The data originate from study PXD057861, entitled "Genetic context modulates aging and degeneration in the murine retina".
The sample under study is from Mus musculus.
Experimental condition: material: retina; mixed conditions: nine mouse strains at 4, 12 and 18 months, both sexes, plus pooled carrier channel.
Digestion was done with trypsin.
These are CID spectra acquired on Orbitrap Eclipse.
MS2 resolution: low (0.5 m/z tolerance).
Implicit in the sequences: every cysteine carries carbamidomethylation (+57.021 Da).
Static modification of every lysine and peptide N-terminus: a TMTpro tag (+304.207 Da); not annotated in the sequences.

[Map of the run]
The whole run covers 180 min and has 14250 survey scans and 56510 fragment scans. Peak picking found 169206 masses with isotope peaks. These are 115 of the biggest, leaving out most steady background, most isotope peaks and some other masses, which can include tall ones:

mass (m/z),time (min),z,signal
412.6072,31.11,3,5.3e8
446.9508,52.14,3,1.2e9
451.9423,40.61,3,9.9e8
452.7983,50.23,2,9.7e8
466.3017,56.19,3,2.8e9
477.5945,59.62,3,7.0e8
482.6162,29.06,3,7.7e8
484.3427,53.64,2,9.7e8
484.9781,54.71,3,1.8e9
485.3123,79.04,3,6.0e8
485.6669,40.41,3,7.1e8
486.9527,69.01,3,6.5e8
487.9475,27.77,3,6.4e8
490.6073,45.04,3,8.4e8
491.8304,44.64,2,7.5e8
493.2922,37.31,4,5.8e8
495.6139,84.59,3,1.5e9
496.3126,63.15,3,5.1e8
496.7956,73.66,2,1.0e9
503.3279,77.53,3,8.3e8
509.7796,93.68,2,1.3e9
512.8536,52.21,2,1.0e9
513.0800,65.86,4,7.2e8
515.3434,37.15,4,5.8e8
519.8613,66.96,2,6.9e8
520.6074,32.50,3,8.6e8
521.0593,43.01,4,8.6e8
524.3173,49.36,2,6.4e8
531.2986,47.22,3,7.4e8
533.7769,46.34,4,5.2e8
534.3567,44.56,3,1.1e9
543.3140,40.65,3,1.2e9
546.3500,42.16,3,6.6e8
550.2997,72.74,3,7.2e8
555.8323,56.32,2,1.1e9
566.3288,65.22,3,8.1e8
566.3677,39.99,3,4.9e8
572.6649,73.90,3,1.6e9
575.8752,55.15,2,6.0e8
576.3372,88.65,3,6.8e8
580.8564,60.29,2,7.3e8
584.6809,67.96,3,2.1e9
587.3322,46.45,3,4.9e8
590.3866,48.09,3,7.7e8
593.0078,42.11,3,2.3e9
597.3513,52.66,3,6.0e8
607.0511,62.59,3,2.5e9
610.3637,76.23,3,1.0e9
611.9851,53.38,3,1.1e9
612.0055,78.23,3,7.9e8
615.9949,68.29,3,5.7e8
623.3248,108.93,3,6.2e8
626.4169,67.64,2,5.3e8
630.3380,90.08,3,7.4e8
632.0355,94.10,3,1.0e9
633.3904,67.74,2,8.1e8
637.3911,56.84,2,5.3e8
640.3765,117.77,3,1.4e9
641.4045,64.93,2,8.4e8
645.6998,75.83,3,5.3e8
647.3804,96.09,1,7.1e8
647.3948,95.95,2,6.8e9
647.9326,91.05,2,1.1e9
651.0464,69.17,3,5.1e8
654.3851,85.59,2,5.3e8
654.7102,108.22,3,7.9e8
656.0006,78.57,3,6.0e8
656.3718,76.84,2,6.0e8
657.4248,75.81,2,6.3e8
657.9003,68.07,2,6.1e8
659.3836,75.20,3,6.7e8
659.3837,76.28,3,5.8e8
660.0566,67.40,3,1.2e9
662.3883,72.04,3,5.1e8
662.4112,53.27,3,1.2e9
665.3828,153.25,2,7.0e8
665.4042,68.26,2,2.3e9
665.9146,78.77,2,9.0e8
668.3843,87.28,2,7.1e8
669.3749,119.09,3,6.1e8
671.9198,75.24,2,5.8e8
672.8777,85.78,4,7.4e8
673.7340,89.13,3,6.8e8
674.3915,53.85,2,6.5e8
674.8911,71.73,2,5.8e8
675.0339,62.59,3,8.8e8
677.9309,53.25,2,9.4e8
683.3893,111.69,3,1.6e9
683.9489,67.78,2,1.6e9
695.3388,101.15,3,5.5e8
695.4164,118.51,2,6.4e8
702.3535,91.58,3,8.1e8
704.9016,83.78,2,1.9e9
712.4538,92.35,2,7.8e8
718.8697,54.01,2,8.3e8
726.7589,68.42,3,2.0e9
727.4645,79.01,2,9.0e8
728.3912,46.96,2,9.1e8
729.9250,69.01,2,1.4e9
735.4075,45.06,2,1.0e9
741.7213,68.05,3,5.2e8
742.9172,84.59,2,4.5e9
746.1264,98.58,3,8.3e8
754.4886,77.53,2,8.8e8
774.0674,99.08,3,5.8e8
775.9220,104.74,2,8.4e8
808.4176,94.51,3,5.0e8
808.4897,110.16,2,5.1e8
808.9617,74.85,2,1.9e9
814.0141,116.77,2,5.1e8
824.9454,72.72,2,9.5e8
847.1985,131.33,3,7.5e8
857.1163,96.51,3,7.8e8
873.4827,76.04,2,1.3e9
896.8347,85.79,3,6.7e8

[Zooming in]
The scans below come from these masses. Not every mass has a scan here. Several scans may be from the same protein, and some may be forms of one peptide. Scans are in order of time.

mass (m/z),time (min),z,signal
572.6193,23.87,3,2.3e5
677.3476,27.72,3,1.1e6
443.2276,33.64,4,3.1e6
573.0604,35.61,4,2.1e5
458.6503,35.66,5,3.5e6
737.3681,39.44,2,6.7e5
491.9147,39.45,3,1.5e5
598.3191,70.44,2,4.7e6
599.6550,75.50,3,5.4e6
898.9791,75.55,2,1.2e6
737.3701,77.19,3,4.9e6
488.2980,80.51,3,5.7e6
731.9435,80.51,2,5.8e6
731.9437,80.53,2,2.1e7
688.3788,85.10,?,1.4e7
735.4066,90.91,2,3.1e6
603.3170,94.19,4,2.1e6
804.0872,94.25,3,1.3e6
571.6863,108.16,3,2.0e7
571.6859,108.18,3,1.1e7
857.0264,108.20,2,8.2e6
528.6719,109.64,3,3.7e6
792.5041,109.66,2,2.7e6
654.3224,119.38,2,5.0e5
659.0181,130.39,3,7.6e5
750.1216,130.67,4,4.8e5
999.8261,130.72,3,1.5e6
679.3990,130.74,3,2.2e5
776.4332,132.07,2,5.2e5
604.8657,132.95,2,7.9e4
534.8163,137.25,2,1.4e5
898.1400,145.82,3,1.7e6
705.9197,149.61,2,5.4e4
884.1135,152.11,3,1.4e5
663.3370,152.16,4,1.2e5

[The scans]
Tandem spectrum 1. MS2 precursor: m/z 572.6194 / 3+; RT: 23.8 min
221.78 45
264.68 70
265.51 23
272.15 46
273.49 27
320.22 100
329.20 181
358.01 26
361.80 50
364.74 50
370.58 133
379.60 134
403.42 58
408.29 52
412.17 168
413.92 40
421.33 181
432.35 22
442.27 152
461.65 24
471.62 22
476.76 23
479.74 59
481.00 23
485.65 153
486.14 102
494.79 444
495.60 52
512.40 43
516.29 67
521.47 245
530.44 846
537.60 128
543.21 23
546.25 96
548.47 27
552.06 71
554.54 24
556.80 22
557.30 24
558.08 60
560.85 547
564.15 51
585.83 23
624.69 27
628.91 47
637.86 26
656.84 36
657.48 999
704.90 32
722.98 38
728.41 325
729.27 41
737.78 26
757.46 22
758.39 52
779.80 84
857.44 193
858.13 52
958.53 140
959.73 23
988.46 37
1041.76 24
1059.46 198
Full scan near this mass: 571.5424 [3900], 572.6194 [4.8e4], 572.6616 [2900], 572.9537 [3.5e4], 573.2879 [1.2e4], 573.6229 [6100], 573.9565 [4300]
Top candidate: HSQTTEAPQCPR (confidence 99%)
Protein: a variant or close relative of Collagen alpha-1(IV) chain (Col4a1, P02463)
Matched peaks: 657.48: y5 or b3, 530.44: y9^2+ or b7^2+, 494.79: b6^2+, 728.41: y6, 521.47: b7-H2O^2+ or y9-H2O^2+, 1059.46: y9 or b7, 857.44: y7, 329.20: b3^2+ or y5^2+, 485.65: b6-H2O^2+, 442.27: b1, 958.53: y8, 379.60: b4^2+, 479.74: y8^2+, 758.39: b4, 364.74: y6^2+, 272.15: y2, 729.27: y6 M+1, 722.98: b10^2+, 988.46: b6, 637.86: y11^2+, 959.73: y8 M+1, 432.35: y3

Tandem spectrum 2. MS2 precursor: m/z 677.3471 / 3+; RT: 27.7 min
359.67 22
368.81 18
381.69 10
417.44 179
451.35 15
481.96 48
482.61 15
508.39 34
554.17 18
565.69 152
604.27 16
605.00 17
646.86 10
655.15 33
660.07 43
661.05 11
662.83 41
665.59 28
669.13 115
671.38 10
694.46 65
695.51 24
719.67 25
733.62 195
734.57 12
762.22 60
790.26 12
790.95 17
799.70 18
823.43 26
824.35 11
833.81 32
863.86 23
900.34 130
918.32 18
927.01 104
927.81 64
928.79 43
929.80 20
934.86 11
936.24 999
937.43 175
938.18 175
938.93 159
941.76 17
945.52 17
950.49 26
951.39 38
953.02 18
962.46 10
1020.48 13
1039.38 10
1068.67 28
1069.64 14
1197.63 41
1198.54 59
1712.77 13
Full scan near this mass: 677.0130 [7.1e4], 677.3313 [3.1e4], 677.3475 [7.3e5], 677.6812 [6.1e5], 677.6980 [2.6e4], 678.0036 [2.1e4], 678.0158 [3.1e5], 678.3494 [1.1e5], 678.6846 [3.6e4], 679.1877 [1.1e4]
Top candidate: GRAEDEGSTEEGGK (confidence 99%)
Protein: Transcription elongation factor A protein-like 5 (Tceal5, Q8CCT4)
Matched peaks: 733.62: b11^2+, 417.44: b5^2+, 669.13: b10^2+, 694.46: y4, 762.22: b12^2+, 481.96: b6^2+, 660.07: b10-H2O^2+, 1197.63: y9, 508.39: y2, 1068.67: y8, 823.43: y5, 695.51: y4 M+1, 359.67: b4^2+, 1069.64: y8 M+1, 824.35: y5 M+1

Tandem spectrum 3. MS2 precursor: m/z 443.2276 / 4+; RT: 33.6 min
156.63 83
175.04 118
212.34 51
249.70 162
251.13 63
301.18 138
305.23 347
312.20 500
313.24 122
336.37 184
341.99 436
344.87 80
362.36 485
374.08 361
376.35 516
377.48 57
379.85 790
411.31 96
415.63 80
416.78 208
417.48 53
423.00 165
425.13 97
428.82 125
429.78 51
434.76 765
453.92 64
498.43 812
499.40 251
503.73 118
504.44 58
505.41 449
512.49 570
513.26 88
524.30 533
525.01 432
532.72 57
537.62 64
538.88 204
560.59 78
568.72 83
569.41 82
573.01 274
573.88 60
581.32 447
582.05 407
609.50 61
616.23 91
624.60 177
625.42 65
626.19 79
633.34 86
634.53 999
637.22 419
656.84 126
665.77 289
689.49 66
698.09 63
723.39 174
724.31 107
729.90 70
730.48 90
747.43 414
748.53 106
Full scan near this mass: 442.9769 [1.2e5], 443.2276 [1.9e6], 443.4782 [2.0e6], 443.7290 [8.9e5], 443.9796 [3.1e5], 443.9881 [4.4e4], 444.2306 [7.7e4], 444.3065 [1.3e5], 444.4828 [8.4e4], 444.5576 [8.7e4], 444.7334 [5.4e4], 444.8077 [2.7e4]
Top candidate: AEELHYPQGEHR (confidence 99%)
Protein: Reticulocalbin-2 (Rcn2, Q8BP92)
Matched peaks: 634.53: b3, 498.43: y4, 379.85: y9^3+, 512.49: y8^2+, 524.30: b6^2+, 376.35: b1, 312.20: y2, 362.36: y6^2+, 505.41: b2, 341.99: y8^3+, 637.22: b8^2+, 747.43: b4, 665.77: b9^2+, 573.01: b7^2+, 499.40: y4 M+1, 723.39: y6, 249.70: y4^2+, 175.04: y1, 724.31: y6 M+1, 748.53: b4 M+1, 633.34: y10^2+, 729.90: b10^2+, 698.09: y11^2+, 377.48: b1 M+1

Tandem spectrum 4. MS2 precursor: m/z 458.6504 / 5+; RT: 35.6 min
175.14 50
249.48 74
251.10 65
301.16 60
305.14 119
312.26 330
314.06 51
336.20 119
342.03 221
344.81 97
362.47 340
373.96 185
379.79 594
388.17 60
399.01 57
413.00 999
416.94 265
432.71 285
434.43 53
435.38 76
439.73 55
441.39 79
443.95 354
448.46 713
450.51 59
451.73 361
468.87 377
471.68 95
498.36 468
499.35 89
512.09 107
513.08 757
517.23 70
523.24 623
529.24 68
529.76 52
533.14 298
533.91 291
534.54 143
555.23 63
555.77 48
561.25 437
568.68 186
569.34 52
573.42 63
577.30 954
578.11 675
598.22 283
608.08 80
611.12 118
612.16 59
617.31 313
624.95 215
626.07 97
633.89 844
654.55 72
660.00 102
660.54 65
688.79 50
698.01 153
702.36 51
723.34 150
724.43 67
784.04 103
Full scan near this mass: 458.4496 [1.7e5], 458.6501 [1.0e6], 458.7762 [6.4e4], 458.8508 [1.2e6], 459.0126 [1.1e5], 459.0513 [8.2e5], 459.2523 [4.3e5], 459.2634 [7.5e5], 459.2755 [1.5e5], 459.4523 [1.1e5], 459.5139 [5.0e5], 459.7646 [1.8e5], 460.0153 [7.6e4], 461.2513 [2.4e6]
Against scan 3, the neutral mass is about 519.33 Da heavier. Recurring here: scan 3's y1, y2, y4, y6, y6^2+, y8^3+, y9^3+ and y11^2+. Moved by the same mass, divided by the ion's charge: scan 3's b6^2+ to 784.04 (b8^2+ here).
Top candidate: SKAEELHYPQGEHR (confidence 99%)
Protein: Reticulocalbin-2 (Rcn2, Q8BP92)
Matched peaks: 413.00: b2^2+, 577.30: b5^2+, 513.08: b4^2+, 448.46: b3^2+, 523.24: b8^3+, 379.79: y9^3+, 498.36: y4, 468.87: b7^3+, 443.95: y7^2+, 362.47: y6^2+, 312.26: y2, 617.31: b11^3+, 598.22: b10^3+, 342.03: y8^3+, 698.01: y11^2+, 723.34: y6, 784.04: b8^2+, 499.35: y4 M+1, 441.39: y3, 724.43: y6 M+1, 702.36: b7^2+, 175.14: y1

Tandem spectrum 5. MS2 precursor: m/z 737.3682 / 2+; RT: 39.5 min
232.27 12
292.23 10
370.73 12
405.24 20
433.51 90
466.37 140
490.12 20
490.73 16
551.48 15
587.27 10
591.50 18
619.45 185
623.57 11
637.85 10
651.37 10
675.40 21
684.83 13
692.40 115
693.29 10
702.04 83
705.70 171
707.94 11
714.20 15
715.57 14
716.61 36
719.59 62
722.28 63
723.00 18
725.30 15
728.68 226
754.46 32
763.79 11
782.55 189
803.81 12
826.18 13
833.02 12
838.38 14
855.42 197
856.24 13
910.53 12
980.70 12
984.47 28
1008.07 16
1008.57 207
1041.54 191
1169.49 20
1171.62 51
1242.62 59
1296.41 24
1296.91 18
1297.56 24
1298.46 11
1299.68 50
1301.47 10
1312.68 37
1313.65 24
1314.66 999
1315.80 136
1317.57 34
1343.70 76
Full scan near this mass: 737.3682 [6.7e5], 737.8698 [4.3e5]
Top candidate: QGEYPEYQR (confidence 99%)
Protein: Gamma-crystallin S (Crygs, O35486)
Matched peaks: 728.68: precursor-H2O^2+, 1008.57: b6, 855.42: y6, 1041.54: y8, 782.55: b4, 619.45: b3, 466.37: y3, 692.40: y5, 433.51: b1, 1171.62: b7, 1299.68: b8, 754.46: a4, 984.47: y7, 675.40: y5-NH3, 405.24: a1, 856.24: y6 M+1, 693.29: y5 M+1

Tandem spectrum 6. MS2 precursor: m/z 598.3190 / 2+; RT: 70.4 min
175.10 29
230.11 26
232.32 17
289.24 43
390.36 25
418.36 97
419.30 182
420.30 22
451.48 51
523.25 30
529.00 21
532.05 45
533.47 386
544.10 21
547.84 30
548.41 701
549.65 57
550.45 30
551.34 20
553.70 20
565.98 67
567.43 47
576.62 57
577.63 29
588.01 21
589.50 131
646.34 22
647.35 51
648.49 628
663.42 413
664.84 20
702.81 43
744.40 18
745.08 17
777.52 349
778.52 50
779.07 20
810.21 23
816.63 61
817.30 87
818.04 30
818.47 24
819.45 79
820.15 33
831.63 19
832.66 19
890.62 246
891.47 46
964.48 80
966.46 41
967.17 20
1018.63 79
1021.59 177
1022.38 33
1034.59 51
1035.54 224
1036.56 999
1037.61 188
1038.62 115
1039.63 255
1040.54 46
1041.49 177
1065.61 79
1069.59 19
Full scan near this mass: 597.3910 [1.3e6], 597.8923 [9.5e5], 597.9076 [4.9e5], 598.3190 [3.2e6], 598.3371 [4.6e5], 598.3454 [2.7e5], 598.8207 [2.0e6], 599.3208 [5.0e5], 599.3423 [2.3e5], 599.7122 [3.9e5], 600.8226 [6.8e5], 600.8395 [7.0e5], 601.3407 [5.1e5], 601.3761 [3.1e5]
Top candidate: LDDELMR (confidence 99%)
Protein: Ketimine reductase mu-crystallin (Crym, O54983)
Matched peaks: 548.41: y4, 648.49: b3, 663.42: y5, 533.47: b2, 777.52: b4, 890.62: b5, 419.30: y3, 1021.59: b6, 589.50: precursor-H2O^2+, 418.36: b1, 891.47: b5 M+1, 289.24: y2-NH3, 175.10: y1, 646.34: y5-NH3, 420.30: y3 M+1

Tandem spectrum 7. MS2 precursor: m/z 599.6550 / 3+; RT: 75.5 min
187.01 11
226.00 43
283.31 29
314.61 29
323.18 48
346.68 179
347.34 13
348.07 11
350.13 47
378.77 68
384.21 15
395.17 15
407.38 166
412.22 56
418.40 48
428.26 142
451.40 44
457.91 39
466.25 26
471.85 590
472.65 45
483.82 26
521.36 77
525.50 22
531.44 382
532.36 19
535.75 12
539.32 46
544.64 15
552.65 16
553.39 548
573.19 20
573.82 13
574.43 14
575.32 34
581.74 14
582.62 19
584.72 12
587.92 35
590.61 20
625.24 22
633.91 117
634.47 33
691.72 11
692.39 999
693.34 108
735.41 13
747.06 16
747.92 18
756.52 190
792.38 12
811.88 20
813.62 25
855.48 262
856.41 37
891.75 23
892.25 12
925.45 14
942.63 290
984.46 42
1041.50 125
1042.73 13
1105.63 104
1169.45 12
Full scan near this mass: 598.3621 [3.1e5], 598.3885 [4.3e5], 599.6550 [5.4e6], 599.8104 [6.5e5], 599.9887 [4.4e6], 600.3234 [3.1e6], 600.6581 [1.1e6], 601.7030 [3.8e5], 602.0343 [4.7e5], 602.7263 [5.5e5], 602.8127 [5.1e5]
Compared with scan 5, the neutral mass is about 323.22 Da heavier. The peaks in common include that scan's y3, y5, y6, y7 and y8. Moved by the same mass: scan 5's b1 to 756.52 (b4 here), b3 to 942.63 (b6 here), b4 to 1105.63 (b7 here).
Top candidate: ILPQGEYPEYQR (confidence 99%)
Protein: Gamma-crystallin S (Crygs, O35486)
Matched peaks: 692.39: y5, 471.85: b6^2+, 553.39: b7^2+, 531.44: b2, 942.63: b6, 855.48: y6, 756.52: b4, 346.68: y5^2+, 407.38: b5^2+, 428.26: y6^2+, 1041.50: y8, 633.91: y10^2+, 693.34: y5 M+1, 1105.63: b7, 521.36: y8^2+, 418.40: b1, 984.46: y7, 856.41: y6 M+1, 466.25: y3, 483.82: y7-H2O^2+, 813.62: b5, 811.88: b11^2+, 532.36: b2 M+1

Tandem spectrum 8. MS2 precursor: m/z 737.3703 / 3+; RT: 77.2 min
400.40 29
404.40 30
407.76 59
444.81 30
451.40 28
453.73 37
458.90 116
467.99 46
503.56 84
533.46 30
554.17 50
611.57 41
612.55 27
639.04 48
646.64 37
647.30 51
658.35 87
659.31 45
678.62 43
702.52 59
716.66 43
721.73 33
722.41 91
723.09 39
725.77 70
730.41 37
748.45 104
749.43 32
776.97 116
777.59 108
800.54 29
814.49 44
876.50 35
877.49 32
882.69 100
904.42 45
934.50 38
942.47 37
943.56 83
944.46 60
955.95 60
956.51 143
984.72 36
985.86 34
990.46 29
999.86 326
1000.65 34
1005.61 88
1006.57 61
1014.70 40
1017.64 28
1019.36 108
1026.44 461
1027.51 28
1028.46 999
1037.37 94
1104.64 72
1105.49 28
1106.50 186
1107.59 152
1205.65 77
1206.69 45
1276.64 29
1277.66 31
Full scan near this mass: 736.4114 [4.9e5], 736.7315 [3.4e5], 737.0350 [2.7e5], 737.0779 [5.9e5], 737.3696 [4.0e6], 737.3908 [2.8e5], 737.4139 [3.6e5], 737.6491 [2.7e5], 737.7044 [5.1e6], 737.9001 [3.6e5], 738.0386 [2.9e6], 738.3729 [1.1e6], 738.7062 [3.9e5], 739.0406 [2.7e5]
Top candidate: VEGGTWAVYERPNFSGH (confidence 99%)
Protein: Gamma-crystallin S (Crygs, O35486)
Matched peaks: 1028.46: b16^2+, 999.86: b15^2+, 1106.50: y9, 1107.59: y9 M+1, 776.97: b11^2+, 1019.36: b16-H2O^2+ or b16-NH3^2+, 748.45: b5, 882.69: b13^2+, 1005.61: b7, 658.35: y6, 503.56: b7^2+, 943.56: y8, 1205.65: y10, 1104.64: b8, 1006.57: b7 M+1, 944.46: y8 M+1, 407.76: y7^2+, 639.04: y11^2+, 659.31: y6 M+1, 1206.69: y10 M+1, 814.49: y7, 934.50: b6, 730.41: b5-H2O, 749.43: b5 M+1, 404.40: b1, 533.46: b2, 1276.64: y11, 1105.49: b8 M+1

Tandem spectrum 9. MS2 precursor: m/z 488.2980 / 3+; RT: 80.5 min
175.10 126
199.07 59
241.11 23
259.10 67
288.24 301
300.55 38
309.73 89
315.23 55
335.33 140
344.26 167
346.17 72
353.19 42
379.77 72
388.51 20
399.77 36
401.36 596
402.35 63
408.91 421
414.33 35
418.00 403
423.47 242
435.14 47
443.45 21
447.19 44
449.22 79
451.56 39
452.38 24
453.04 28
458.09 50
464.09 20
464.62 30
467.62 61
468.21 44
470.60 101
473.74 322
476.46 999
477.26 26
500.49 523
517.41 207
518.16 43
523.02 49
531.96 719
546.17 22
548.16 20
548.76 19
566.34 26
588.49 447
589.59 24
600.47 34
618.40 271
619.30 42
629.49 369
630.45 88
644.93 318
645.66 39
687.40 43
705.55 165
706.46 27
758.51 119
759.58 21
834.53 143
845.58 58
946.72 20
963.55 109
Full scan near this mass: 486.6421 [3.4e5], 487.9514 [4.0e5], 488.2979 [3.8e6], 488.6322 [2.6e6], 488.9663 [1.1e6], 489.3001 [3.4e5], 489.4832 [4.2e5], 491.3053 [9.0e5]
Top candidate: IVTSEEVIIR (confidence 99%)
Protein: Neuroplastin (Nptn, P97300)
Matched peaks: 531.96: b7^2+, 401.36: y3, 500.49: y4, 588.49: b8^2+, 408.91: b5-H2O^2+, 418.00: b5^2+, 629.49: y5, 473.74: y8^2+, 644.93: b9^2+, 288.24: y2, 618.40: b3, 423.47: y7^2+, 517.41: b2, 705.55: b4, 834.53: b5, 175.10: y1, 758.51: y6, 963.55: b6, 309.73: b3^2+, 630.45: y5 M+1, 379.77: y6^2+, 402.35: y3 M+1, 845.58: y7, 315.23: y5^2+, 619.30: b3 M+1, 600.47: b3-H2O, 706.46: b4 M+1, 759.58: y6 M+1

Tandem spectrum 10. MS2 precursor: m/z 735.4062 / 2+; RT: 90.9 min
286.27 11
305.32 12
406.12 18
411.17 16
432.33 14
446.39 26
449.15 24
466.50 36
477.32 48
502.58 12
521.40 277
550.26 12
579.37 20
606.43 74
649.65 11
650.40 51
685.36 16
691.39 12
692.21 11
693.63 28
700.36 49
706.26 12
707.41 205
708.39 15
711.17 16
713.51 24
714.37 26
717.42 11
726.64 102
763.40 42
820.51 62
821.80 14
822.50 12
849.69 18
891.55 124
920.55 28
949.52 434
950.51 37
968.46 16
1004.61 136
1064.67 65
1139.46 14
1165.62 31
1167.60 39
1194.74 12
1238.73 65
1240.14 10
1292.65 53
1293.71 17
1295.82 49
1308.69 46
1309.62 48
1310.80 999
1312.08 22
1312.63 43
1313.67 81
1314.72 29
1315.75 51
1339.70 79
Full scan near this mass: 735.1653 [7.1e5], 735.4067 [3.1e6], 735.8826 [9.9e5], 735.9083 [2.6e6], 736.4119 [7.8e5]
Top candidate: TDWIAIYQR (confidence 99%)
Protein: cAMP-dependent protein kinase catalytic subunit alpha (Prkaca, P05132) (or a close relative)
Matched peaks: 949.52: y7, 521.40: b2, 707.41: b3, 1004.61: b6, 891.55: b5, 726.64: precursor-H2O^2+, 1064.67: y8, 820.51: b4, 650.40: y5, 1295.82: b8, 763.40: y6, 1167.60: b7, 950.51: y7 M+1, 449.15: y3-NH3, 579.37: y4, 708.39: b3 M+1

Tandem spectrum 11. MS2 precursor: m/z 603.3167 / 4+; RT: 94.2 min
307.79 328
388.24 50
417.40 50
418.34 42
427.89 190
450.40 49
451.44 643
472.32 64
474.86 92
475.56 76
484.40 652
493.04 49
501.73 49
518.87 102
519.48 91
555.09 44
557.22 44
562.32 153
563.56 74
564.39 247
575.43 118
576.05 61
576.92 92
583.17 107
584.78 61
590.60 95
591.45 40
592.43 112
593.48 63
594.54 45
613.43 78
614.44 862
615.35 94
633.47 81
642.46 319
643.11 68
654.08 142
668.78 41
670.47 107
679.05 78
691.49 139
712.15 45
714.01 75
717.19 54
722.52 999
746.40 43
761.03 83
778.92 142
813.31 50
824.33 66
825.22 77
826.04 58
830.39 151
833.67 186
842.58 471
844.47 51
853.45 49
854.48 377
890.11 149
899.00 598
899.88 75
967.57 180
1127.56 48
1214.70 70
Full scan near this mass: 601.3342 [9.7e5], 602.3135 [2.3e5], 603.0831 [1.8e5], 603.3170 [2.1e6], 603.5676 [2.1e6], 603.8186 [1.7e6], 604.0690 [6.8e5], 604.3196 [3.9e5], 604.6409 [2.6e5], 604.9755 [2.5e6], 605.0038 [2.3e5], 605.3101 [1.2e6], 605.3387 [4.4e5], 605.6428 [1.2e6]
Top candidate: ITGDYLCSPEENIYK (confidence 99%)
Protein: Protein unc-119 homolog A (Unc119, Q9Z2R6)
Matched peaks: 722.52: y9^2+, 614.44: y2, 484.40: b6^2+, 451.44: y1, 899.00: b13^2+, 842.58: b12^2+, 854.48: b5, 307.79: y2^2+, 642.46: y8^2+, 564.39: b7^2+, 427.89: b5^2+, 833.67: b12-H2O^2+, 967.57: b6, 890.11: b13-H2O^2+, 778.92: y10^2+, 691.49: b4, 615.35: y2 M+1, 519.48: b2, 633.47: y8-H2O^2+, 1214.70: b8, 1127.56: b7, 418.34: b1

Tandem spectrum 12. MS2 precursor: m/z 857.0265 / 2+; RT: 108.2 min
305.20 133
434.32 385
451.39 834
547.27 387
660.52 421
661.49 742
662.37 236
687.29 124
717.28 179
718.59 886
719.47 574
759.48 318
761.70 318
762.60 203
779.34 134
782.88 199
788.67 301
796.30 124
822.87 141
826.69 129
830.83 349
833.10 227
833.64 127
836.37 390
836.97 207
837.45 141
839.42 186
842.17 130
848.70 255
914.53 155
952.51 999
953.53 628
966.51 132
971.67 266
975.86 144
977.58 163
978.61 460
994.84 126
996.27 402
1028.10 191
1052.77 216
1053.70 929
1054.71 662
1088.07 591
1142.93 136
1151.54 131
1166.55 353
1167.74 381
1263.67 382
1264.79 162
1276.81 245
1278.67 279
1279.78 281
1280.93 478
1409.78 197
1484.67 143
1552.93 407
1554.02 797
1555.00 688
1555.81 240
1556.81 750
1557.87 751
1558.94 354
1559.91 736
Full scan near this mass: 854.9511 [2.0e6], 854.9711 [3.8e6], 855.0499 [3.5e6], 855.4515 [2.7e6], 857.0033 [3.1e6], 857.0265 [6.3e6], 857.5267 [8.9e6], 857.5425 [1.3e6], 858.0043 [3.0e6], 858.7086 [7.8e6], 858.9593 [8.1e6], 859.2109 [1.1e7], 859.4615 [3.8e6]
Top candidate: ELLTSFGPLK (confidence 99%)
Protein: Splicing factor U2AF 65 kDa subunit (U2af2, P26369)
Matched peaks: 952.51: y6, 1053.70: y7, 718.59: y4, 451.39: y1, 661.49: y3, 1054.71: y7 M+1, 953.53: y6 M+1, 660.52: b3, 547.27: b2, 434.32: b1, 1279.78: y9, 662.37: y3 M+1, 1052.77: b7, 977.58: b6-H2O

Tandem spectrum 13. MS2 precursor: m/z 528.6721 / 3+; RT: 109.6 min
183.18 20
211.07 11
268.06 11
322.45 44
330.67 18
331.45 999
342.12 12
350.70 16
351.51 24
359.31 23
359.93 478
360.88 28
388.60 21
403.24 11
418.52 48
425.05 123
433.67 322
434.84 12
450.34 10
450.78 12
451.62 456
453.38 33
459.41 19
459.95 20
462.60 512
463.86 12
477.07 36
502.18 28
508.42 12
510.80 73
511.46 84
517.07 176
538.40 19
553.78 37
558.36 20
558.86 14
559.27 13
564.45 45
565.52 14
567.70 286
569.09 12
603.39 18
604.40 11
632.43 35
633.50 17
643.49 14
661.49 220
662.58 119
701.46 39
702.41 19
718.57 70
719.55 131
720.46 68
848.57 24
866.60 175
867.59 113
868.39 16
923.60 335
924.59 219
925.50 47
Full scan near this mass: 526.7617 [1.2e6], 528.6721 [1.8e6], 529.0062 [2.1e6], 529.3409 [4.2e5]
Relative to scan 12, this peptide measures about 129.04 Da lighter. Recurring here: scan 12's y1, y3 and y4. Moved by the same mass: scan 12's b2 to 418.52 (b1 here), b7 to 923.60 (b6 here).
Top candidate: LLTSFGPLK (confidence 99%)
Protein: Splicing factor U2AF 65 kDa subunit (U2af2, P26369)
Matched peaks: 331.45: y3^2+, 462.60: b6^2+, 359.93: y4^2+, 451.62: y1, 923.60: b6, 433.67: y5^2+ or b5^2+, 567.70: b8^2+, 661.49: y3, 924.59: b6 M+1, 866.60: b5, 719.55: b4, 425.05: b5-H2O^2+ or y5-NH3^2+, 662.58: y3 M+1, 867.59: b5 M+1, 510.80: b7^2+, 718.57: y4, 720.46: b4 M+1, 418.52: b1, 564.45: y2, 477.07: y6^2+, 632.43: b3, 453.38: b6-H2O^2+, 633.50: b3 M+1, 565.52: y2 M+1

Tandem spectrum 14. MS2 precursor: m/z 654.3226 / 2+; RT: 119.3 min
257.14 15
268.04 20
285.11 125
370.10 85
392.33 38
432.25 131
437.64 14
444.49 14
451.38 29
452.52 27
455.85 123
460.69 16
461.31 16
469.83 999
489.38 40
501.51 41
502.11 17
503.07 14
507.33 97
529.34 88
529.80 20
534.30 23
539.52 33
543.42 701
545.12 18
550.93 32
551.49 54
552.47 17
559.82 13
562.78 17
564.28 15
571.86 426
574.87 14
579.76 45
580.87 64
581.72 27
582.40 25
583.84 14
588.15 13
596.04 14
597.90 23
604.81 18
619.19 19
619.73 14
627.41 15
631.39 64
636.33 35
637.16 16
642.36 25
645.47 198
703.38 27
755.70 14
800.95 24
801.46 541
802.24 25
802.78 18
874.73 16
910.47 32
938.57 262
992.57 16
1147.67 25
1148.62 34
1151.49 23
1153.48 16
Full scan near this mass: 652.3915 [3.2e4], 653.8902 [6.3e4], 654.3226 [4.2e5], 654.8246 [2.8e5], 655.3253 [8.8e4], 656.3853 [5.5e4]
Top candidate: SFDFHFGF (confidence 99%)
Protein: Protein unc-119 homolog A (Unc119, Q9Z2R6)
Matched peaks: 469.83: b5^2+, 543.42: b6^2+, 801.46: b4, 571.86: b7^2+, 938.57: b5, 645.47: precursor-H2O^2+, 507.33: y4, 370.10: y3, 489.38: y4-H2O, 392.33: b1, 539.52: b2, 910.47: a5

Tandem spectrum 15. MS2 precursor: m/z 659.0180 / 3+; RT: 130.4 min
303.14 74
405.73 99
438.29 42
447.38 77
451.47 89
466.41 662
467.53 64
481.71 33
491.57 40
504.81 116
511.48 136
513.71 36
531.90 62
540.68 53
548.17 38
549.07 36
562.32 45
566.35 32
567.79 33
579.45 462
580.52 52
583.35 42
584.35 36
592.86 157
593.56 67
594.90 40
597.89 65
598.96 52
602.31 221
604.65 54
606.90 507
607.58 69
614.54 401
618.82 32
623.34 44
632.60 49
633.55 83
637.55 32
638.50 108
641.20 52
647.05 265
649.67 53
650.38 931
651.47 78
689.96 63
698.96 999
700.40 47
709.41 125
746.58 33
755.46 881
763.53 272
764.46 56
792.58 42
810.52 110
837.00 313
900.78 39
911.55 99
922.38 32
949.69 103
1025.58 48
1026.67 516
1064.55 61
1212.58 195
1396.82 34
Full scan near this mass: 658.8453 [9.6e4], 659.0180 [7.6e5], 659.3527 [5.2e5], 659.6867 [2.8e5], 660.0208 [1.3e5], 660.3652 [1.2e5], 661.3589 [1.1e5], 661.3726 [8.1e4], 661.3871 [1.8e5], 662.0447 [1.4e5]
Against scan 10, this peptide measures about 505.23 Da heavier. Shared peaks include that scan's y4, y5, y6, y7 and y8. Moved by the same mass: that scan's b2 to 1026.67 (b6 here), b3 to 1212.58 (b7 here), b5 to 1396.82 (b9 here).
Top candidate: WFATTDWIAIYQR (confidence 99%)
Protein: cAMP-dependent protein kinase catalytic subunit alpha (Prkaca, P05132) (or a close relative)
Matched peaks: 698.96: b9^2+, 650.38: y5, 755.46: b10^2+, 466.41: y3, 1026.67: b6, 606.90: b7^2+, 579.45: y4, 837.00: b11^2+, 763.53: y6, 1212.58: b7, 709.41: b3, 504.81: b6-H2O^2+, 810.52: b4, 638.50: b2, 949.69: y7, 405.73: b4^2+, 911.55: b5, 633.55: y5-NH3 or y10^2+, 651.47: y5 M+1, 303.14: y2, 597.89: b7-H2O^2+, 467.53: y3 M+1, 689.96: b9-H2O^2+, 1064.55: y8, 764.46: y6 M+1, 580.52: y4 M+1, 562.32: y4-NH3, 792.58: b4-H2O, 583.35: y9^2+, 491.57: b1, 1396.82: b9

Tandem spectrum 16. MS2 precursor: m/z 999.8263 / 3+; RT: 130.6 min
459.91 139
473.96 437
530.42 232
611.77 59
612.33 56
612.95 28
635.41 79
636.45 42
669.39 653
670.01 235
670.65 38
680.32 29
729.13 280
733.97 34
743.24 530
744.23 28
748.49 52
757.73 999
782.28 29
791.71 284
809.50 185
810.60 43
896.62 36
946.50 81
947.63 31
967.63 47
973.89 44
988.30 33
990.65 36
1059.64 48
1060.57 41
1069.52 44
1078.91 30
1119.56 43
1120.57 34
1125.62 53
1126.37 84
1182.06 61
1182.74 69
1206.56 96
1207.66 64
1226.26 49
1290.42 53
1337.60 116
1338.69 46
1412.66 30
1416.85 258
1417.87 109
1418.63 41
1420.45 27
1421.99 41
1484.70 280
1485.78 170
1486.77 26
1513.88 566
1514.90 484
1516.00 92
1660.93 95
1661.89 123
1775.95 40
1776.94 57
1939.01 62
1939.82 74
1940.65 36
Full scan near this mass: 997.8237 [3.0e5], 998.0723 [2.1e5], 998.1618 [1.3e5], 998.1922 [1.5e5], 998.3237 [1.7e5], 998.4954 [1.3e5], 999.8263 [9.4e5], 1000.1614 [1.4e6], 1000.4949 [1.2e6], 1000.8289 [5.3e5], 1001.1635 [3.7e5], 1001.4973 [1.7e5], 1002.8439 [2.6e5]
Top candidate: NTCEHIYDFPPLSEELISEMIR (confidence 99%)
Protein: Protein unc-119 homolog A (Unc119, Q9Z2R6)
Matched peaks: 757.73: y13^2+, 669.39: b8^2+, 1513.88: y13, 743.24: b9^2+, 1514.90: y13 M+1, 473.96: b5^2+, 791.71: b10^2+, 1484.70: b9, 1416.85: y12, 530.42: b6^2+ or y4-H2O, 809.50: b4, 1485.78: b9 M+1, 1661.89: b11-NH3, 1337.60: b8, 1417.87: y12 M+1, 1206.56: y10, 1660.93: y14, 946.50: b5, 635.41: y5, 1939.82: y16 M+1, 1207.66: y10 M+1, 1939.01: y16, 1182.06: b17^2+, 611.77: b7^2+, 1125.62: b16^2+, 748.49: y6, 1059.64: b6, 1338.69: b8 M+1, 810.60: b4 M+1, 1119.56: y9, 636.45: y5 M+1, 1060.57: b6 M+1, 1775.95: y15, 896.62: b12^2+, 990.65: y8, 1120.57: y9 M+1, 947.63: b5 M+1, 680.32: b3

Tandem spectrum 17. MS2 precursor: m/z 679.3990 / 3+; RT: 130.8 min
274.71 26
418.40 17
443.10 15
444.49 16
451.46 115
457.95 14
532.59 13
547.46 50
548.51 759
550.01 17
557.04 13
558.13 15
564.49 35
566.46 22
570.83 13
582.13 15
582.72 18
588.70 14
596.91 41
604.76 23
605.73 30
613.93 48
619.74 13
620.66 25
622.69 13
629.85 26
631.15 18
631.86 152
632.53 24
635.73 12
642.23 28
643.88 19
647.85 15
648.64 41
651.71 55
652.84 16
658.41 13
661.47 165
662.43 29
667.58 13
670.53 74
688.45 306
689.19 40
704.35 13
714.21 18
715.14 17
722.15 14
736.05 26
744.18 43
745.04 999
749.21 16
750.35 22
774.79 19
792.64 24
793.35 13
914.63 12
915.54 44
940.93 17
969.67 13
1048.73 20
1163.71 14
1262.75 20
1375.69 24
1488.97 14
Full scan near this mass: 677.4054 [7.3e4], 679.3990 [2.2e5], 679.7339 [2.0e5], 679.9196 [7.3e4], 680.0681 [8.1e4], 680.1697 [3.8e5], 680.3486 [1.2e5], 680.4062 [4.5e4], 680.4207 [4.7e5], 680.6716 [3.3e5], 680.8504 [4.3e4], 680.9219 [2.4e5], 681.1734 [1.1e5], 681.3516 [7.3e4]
Top candidate: LGWGSGWDVLIPK (confidence 99%)
Protein: Processing of 1, ribonuclease P/MRP family, (S. cerevisiae) (Pop1, Q8K205)
Matched peaks: 745.04: b11^2+, 548.51: y2, 688.45: y10^2+ or b10^2+, 661.47: y3 or b3, 631.86: b9^2+, 451.46: y1, 274.71: y2^2+, 736.05: b11-H2O^2+, 1262.75: b9

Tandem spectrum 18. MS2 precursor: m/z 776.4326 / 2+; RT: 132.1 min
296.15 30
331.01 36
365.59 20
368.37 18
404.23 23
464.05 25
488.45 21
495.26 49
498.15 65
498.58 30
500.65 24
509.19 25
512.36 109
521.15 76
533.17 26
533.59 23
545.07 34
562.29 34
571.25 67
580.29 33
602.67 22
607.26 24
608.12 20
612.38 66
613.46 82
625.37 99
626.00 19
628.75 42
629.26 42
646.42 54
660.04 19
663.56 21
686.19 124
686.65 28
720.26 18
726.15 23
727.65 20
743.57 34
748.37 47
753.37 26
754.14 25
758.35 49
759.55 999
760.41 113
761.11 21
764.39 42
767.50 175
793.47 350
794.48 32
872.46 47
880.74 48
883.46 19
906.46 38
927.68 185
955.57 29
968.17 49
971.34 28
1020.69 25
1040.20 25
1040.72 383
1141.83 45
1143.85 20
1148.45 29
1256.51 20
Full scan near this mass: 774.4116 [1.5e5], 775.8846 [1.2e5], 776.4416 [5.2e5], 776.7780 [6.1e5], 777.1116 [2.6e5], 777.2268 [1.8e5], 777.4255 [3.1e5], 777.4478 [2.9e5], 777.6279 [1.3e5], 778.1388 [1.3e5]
Top candidate: VELLPALTDNY (confidence 99%)
Protein: Hydroxyacylglutathione hydrolase, mitochondrial (Hagh, Q99KB8)
Matched peaks: 759.55: b4, 1040.72: b7, 793.47: y7, 927.68: b6, 767.50: precursor-H2O^2+, 760.41: b4 M+1, 512.36: y4, 625.37: y5, 646.42: b3, 495.26: y4-NH3, 1141.83: b8, 906.46: y8, 794.48: y7 M+1, 296.15: y2, 607.26: y5-H2O

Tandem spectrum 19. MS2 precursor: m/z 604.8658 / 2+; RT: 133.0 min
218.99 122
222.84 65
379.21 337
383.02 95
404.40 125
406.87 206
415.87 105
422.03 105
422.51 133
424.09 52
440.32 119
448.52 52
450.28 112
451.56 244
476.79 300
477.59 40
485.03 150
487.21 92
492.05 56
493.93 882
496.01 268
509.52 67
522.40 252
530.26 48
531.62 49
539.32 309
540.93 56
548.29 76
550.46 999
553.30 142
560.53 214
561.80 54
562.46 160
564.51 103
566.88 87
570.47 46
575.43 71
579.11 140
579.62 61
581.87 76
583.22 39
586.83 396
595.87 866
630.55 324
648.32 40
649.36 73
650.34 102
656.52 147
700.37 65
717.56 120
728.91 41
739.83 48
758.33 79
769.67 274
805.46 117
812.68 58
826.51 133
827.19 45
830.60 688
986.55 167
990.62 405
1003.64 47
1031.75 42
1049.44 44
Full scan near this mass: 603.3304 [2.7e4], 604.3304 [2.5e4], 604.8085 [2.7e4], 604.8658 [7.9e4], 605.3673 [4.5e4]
Top candidate: VLLSICSL (confidence 98%)
Protein: Ubiquitin-conjugating enzyme E2 D2 (Ube2d2, P62838) (or a close relative)
Matched peaks: 595.87: precursor-H2O^2+, 830.60: b5, 990.62: b6, 379.21: y3, 630.55: b3, 404.40: b1, 717.56: b4, 805.46: y7, 812.68: b5-H2O

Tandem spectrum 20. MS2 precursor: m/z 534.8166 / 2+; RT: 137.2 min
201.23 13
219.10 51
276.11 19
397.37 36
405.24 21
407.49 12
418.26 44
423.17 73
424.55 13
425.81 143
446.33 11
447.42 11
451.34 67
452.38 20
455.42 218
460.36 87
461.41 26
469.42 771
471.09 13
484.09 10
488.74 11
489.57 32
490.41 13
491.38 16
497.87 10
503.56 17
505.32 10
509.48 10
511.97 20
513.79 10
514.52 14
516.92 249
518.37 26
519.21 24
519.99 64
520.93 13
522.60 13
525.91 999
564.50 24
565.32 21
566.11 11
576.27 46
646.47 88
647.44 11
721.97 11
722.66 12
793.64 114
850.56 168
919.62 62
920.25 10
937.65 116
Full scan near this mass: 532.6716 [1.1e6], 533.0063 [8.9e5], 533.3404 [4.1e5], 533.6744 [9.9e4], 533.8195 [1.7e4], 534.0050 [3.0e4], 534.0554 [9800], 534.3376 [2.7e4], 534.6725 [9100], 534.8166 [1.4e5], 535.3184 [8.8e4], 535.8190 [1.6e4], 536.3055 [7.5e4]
Top candidate: LLDFGSL (confidence 98%)
Protein: Small ribosomal subunit protein eS17 (Rps17, P63276)
Matched peaks: 525.91: precursor-H2O^2+, 850.56: b5, 937.65: b6, 793.64: b4, 646.47: b3, 423.17: y4, 919.62: b6-H2O, 219.10: y2, 418.26: b1, 405.24: y4-H2O, 647.44: b3 M+1

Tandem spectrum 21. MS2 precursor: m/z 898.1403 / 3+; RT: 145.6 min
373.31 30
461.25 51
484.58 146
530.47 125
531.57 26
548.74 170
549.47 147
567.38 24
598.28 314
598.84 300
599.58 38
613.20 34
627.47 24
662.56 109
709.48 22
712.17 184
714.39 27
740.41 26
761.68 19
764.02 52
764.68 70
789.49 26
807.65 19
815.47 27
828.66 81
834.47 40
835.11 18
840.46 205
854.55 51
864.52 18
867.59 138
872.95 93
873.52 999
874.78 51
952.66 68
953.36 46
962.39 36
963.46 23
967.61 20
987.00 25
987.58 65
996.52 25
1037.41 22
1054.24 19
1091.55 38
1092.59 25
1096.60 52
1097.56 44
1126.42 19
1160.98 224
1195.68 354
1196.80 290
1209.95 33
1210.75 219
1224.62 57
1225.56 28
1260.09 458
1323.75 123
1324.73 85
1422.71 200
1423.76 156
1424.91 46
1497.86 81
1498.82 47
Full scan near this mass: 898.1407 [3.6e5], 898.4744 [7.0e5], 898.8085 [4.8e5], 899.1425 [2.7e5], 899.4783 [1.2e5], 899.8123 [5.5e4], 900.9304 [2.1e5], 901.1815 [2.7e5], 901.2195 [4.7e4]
Top candidate: GPAPLNLEVPAYEFTSDDVVVVG (confidence 90%)
Protein: Cytochrome b-c1 complex subunit Rieske, mitochondrial (Uqcrfs1, Q9CR68)
Matched peaks: 873.52: y9-NH3 or b22^3+, 1260.09: b21^2+, 1195.68: b9, 598.84: b9^2+, 1196.80: b9 M+1, 1160.98: b19^2+, 484.58: b7^2+, 530.47: b3, 1497.86: y14, 828.66: b13^2+, 952.66: b15^2+, 764.02: b12^2+, 1096.60: b8, 854.55: b6, 1498.82: y14 M+1, 1097.56: b8 M+1, 373.31: y4, 531.57: b3 M+1, 789.49: y8, 627.47: b4, 967.61: b7

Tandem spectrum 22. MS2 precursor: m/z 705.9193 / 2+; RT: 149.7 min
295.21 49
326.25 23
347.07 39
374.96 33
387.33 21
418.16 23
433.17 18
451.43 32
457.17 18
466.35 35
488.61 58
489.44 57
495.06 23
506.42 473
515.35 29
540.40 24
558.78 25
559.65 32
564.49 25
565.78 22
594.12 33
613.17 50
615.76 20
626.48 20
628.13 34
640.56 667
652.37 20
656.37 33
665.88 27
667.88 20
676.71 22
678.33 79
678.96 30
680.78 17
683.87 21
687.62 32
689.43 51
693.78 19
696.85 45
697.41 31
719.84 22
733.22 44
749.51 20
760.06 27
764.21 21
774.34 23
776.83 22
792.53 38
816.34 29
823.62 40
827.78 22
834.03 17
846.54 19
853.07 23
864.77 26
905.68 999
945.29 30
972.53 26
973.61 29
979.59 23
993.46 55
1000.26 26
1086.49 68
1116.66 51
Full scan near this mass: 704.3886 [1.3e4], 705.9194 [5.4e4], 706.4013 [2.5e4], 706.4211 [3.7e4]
Top candidate: LFIGGLPNYL (confidence 99%)
Protein: Splicing factor U2AF 65 kDa subunit (U2af2, P26369)
Matched peaks: 905.68: b6, 506.42: y4, 678.33: b3, 993.46: y9, 1116.66: b8, 295.21: y2, 792.53: b5, 418.16: b1

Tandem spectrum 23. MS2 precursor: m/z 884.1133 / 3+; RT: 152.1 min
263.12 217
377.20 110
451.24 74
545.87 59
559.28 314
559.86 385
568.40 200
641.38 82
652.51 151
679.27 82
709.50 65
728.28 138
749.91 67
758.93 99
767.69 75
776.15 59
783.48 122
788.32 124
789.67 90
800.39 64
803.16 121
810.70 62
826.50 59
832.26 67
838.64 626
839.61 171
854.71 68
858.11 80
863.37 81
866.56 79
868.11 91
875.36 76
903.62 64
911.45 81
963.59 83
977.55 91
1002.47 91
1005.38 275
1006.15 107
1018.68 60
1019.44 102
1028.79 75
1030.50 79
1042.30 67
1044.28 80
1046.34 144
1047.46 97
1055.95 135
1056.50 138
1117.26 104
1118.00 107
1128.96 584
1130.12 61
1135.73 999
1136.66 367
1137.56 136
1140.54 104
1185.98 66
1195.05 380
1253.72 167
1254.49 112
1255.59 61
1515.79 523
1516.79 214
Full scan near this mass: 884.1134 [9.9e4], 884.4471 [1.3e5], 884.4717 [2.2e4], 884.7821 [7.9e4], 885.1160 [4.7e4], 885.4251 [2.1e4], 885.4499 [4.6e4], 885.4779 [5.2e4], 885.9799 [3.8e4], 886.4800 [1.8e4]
Top candidate: YAIGEPTVPSTLAEEFTYNPF (confidence 99%)
Protein: Hydroxyacylglutathione hydrolase, mitochondrial (Hagh, Q99KB8)
Matched peaks: 1135.73: b8, 838.64: b5, 1128.96: b18-H2O^2+, 1515.79: y13, 1195.05: b19^2+, 1136.66: b8 M+1, 1005.38: b16^2+, 263.12: y2, 1516.79: y13 M+1, 568.40: b8^2+, 839.61: b5 M+1, 652.51: b3, 1046.34: y8, 1056.50: b17^2+, 788.32: y6, 803.16: b13^2+, 377.20: y3, 1047.46: y8 M+1, 641.38: y5, 767.69: b12^2+, 709.50: b4, 1018.68: b7-H2O

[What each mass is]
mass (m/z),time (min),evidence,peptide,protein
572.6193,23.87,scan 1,HSQTTEAPQCPR,a variant or close relative of Col4a1
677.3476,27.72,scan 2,GRAEDEGSTEEGGK,Tceal5
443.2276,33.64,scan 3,AEELHYPQGEHR,Rcn2
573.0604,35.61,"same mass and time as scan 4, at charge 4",SKAEELHYPQGEHR,Rcn2
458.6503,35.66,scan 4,SKAEELHYPQGEHR,Rcn2
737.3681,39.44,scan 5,QGEYPEYQR,Crygs
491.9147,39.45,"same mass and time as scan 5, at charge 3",QGEYPEYQR,Crygs
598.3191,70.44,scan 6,LDDELMR,Crym
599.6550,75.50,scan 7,ILPQGEYPEYQR,Crygs
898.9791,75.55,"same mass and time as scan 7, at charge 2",ILPQGEYPEYQR,Crygs
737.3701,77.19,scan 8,VEGGTWAVYERPNFSGH,Crygs
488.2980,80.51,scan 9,IVTSEEVIIR,Nptn
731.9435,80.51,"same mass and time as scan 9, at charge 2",IVTSEEVIIR,Nptn
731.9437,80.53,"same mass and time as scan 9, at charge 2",IVTSEEVIIR,Nptn
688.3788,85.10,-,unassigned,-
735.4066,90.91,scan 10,TDWIAIYQR,Prkaca (or a close relative)
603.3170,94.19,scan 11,ITGDYLCSPEENIYK,Unc119
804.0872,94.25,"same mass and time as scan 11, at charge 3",ITGDYLCSPEENIYK,Unc119
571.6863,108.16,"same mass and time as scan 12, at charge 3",ELLTSFGPLK,U2af2
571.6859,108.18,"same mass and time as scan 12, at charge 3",ELLTSFGPLK,U2af2
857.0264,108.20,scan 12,ELLTSFGPLK,U2af2
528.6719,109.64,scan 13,LLTSFGPLK,U2af2
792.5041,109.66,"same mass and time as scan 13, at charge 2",LLTSFGPLK,U2af2
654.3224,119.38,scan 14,SFDFHFGF,Unc119
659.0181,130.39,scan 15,WFATTDWIAIYQR,Prkaca (or a close relative)
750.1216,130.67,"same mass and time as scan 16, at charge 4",NTCEHIYDFPPLSEELISEMIR,Unc119
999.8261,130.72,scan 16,NTCEHIYDFPPLSEELISEMIR,Unc119
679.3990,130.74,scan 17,LGWGSGWDVLIPK,Pop1
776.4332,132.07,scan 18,VELLPALTDNY,Hagh
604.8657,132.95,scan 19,VLLSICSL,Ube2d2 (or a close relative)
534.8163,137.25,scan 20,LLDFGSL,Rps17
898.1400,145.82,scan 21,GPAPLNLEVPAYEFTSDDVVVVG,Uqcrfs1
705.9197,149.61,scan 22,LFIGGLPNYL,U2af2
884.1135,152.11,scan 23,YAIGEPTVPSTLAEEFTYNPF,Hagh
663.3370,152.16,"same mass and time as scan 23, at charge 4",YAIGEPTVPSTLAEEFTYNPF,Hagh

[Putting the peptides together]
- Scans 3 and 4: 2 peptides of Reticulocalbin-2 (Rcn2, Q8BP92). These scans cover residues 26-39 of its 320 residues.
- Scans 5, 7 and 8: 3 peptides of Gamma-crystallin S (Crygs, O35486). These scans cover residues 42-58 and 61-72 of its 178 residues.
- Scans 10 and 15: 2 peptides of cAMP-dependent protein kinase catalytic subunit alpha (Prkaca, P05132). These scans cover residues 297-309 of its 351 residues. Each could also come from a close relative.
- Scans 11, 14 and 16: 3 peptides of Protein unc-119 homolog A (Unc119, Q9Z2R6). These scans cover residues 71-85, 174-181 and 188-209 of its 240 residues.
- Scans 12, 13 and 22: 3 peptides of Splicing factor U2AF 65 kDa subunit (U2af2, P26369). These scans cover residues 261-270 and 277-286 of its 475 residues.
- Scans 18 and 23: 2 peptides of Hydroxyacylglutathione hydrolase, mitochondrial (Hagh, Q99KB8). These scans cover residues 52-62 and 253-273 of its 309 residues.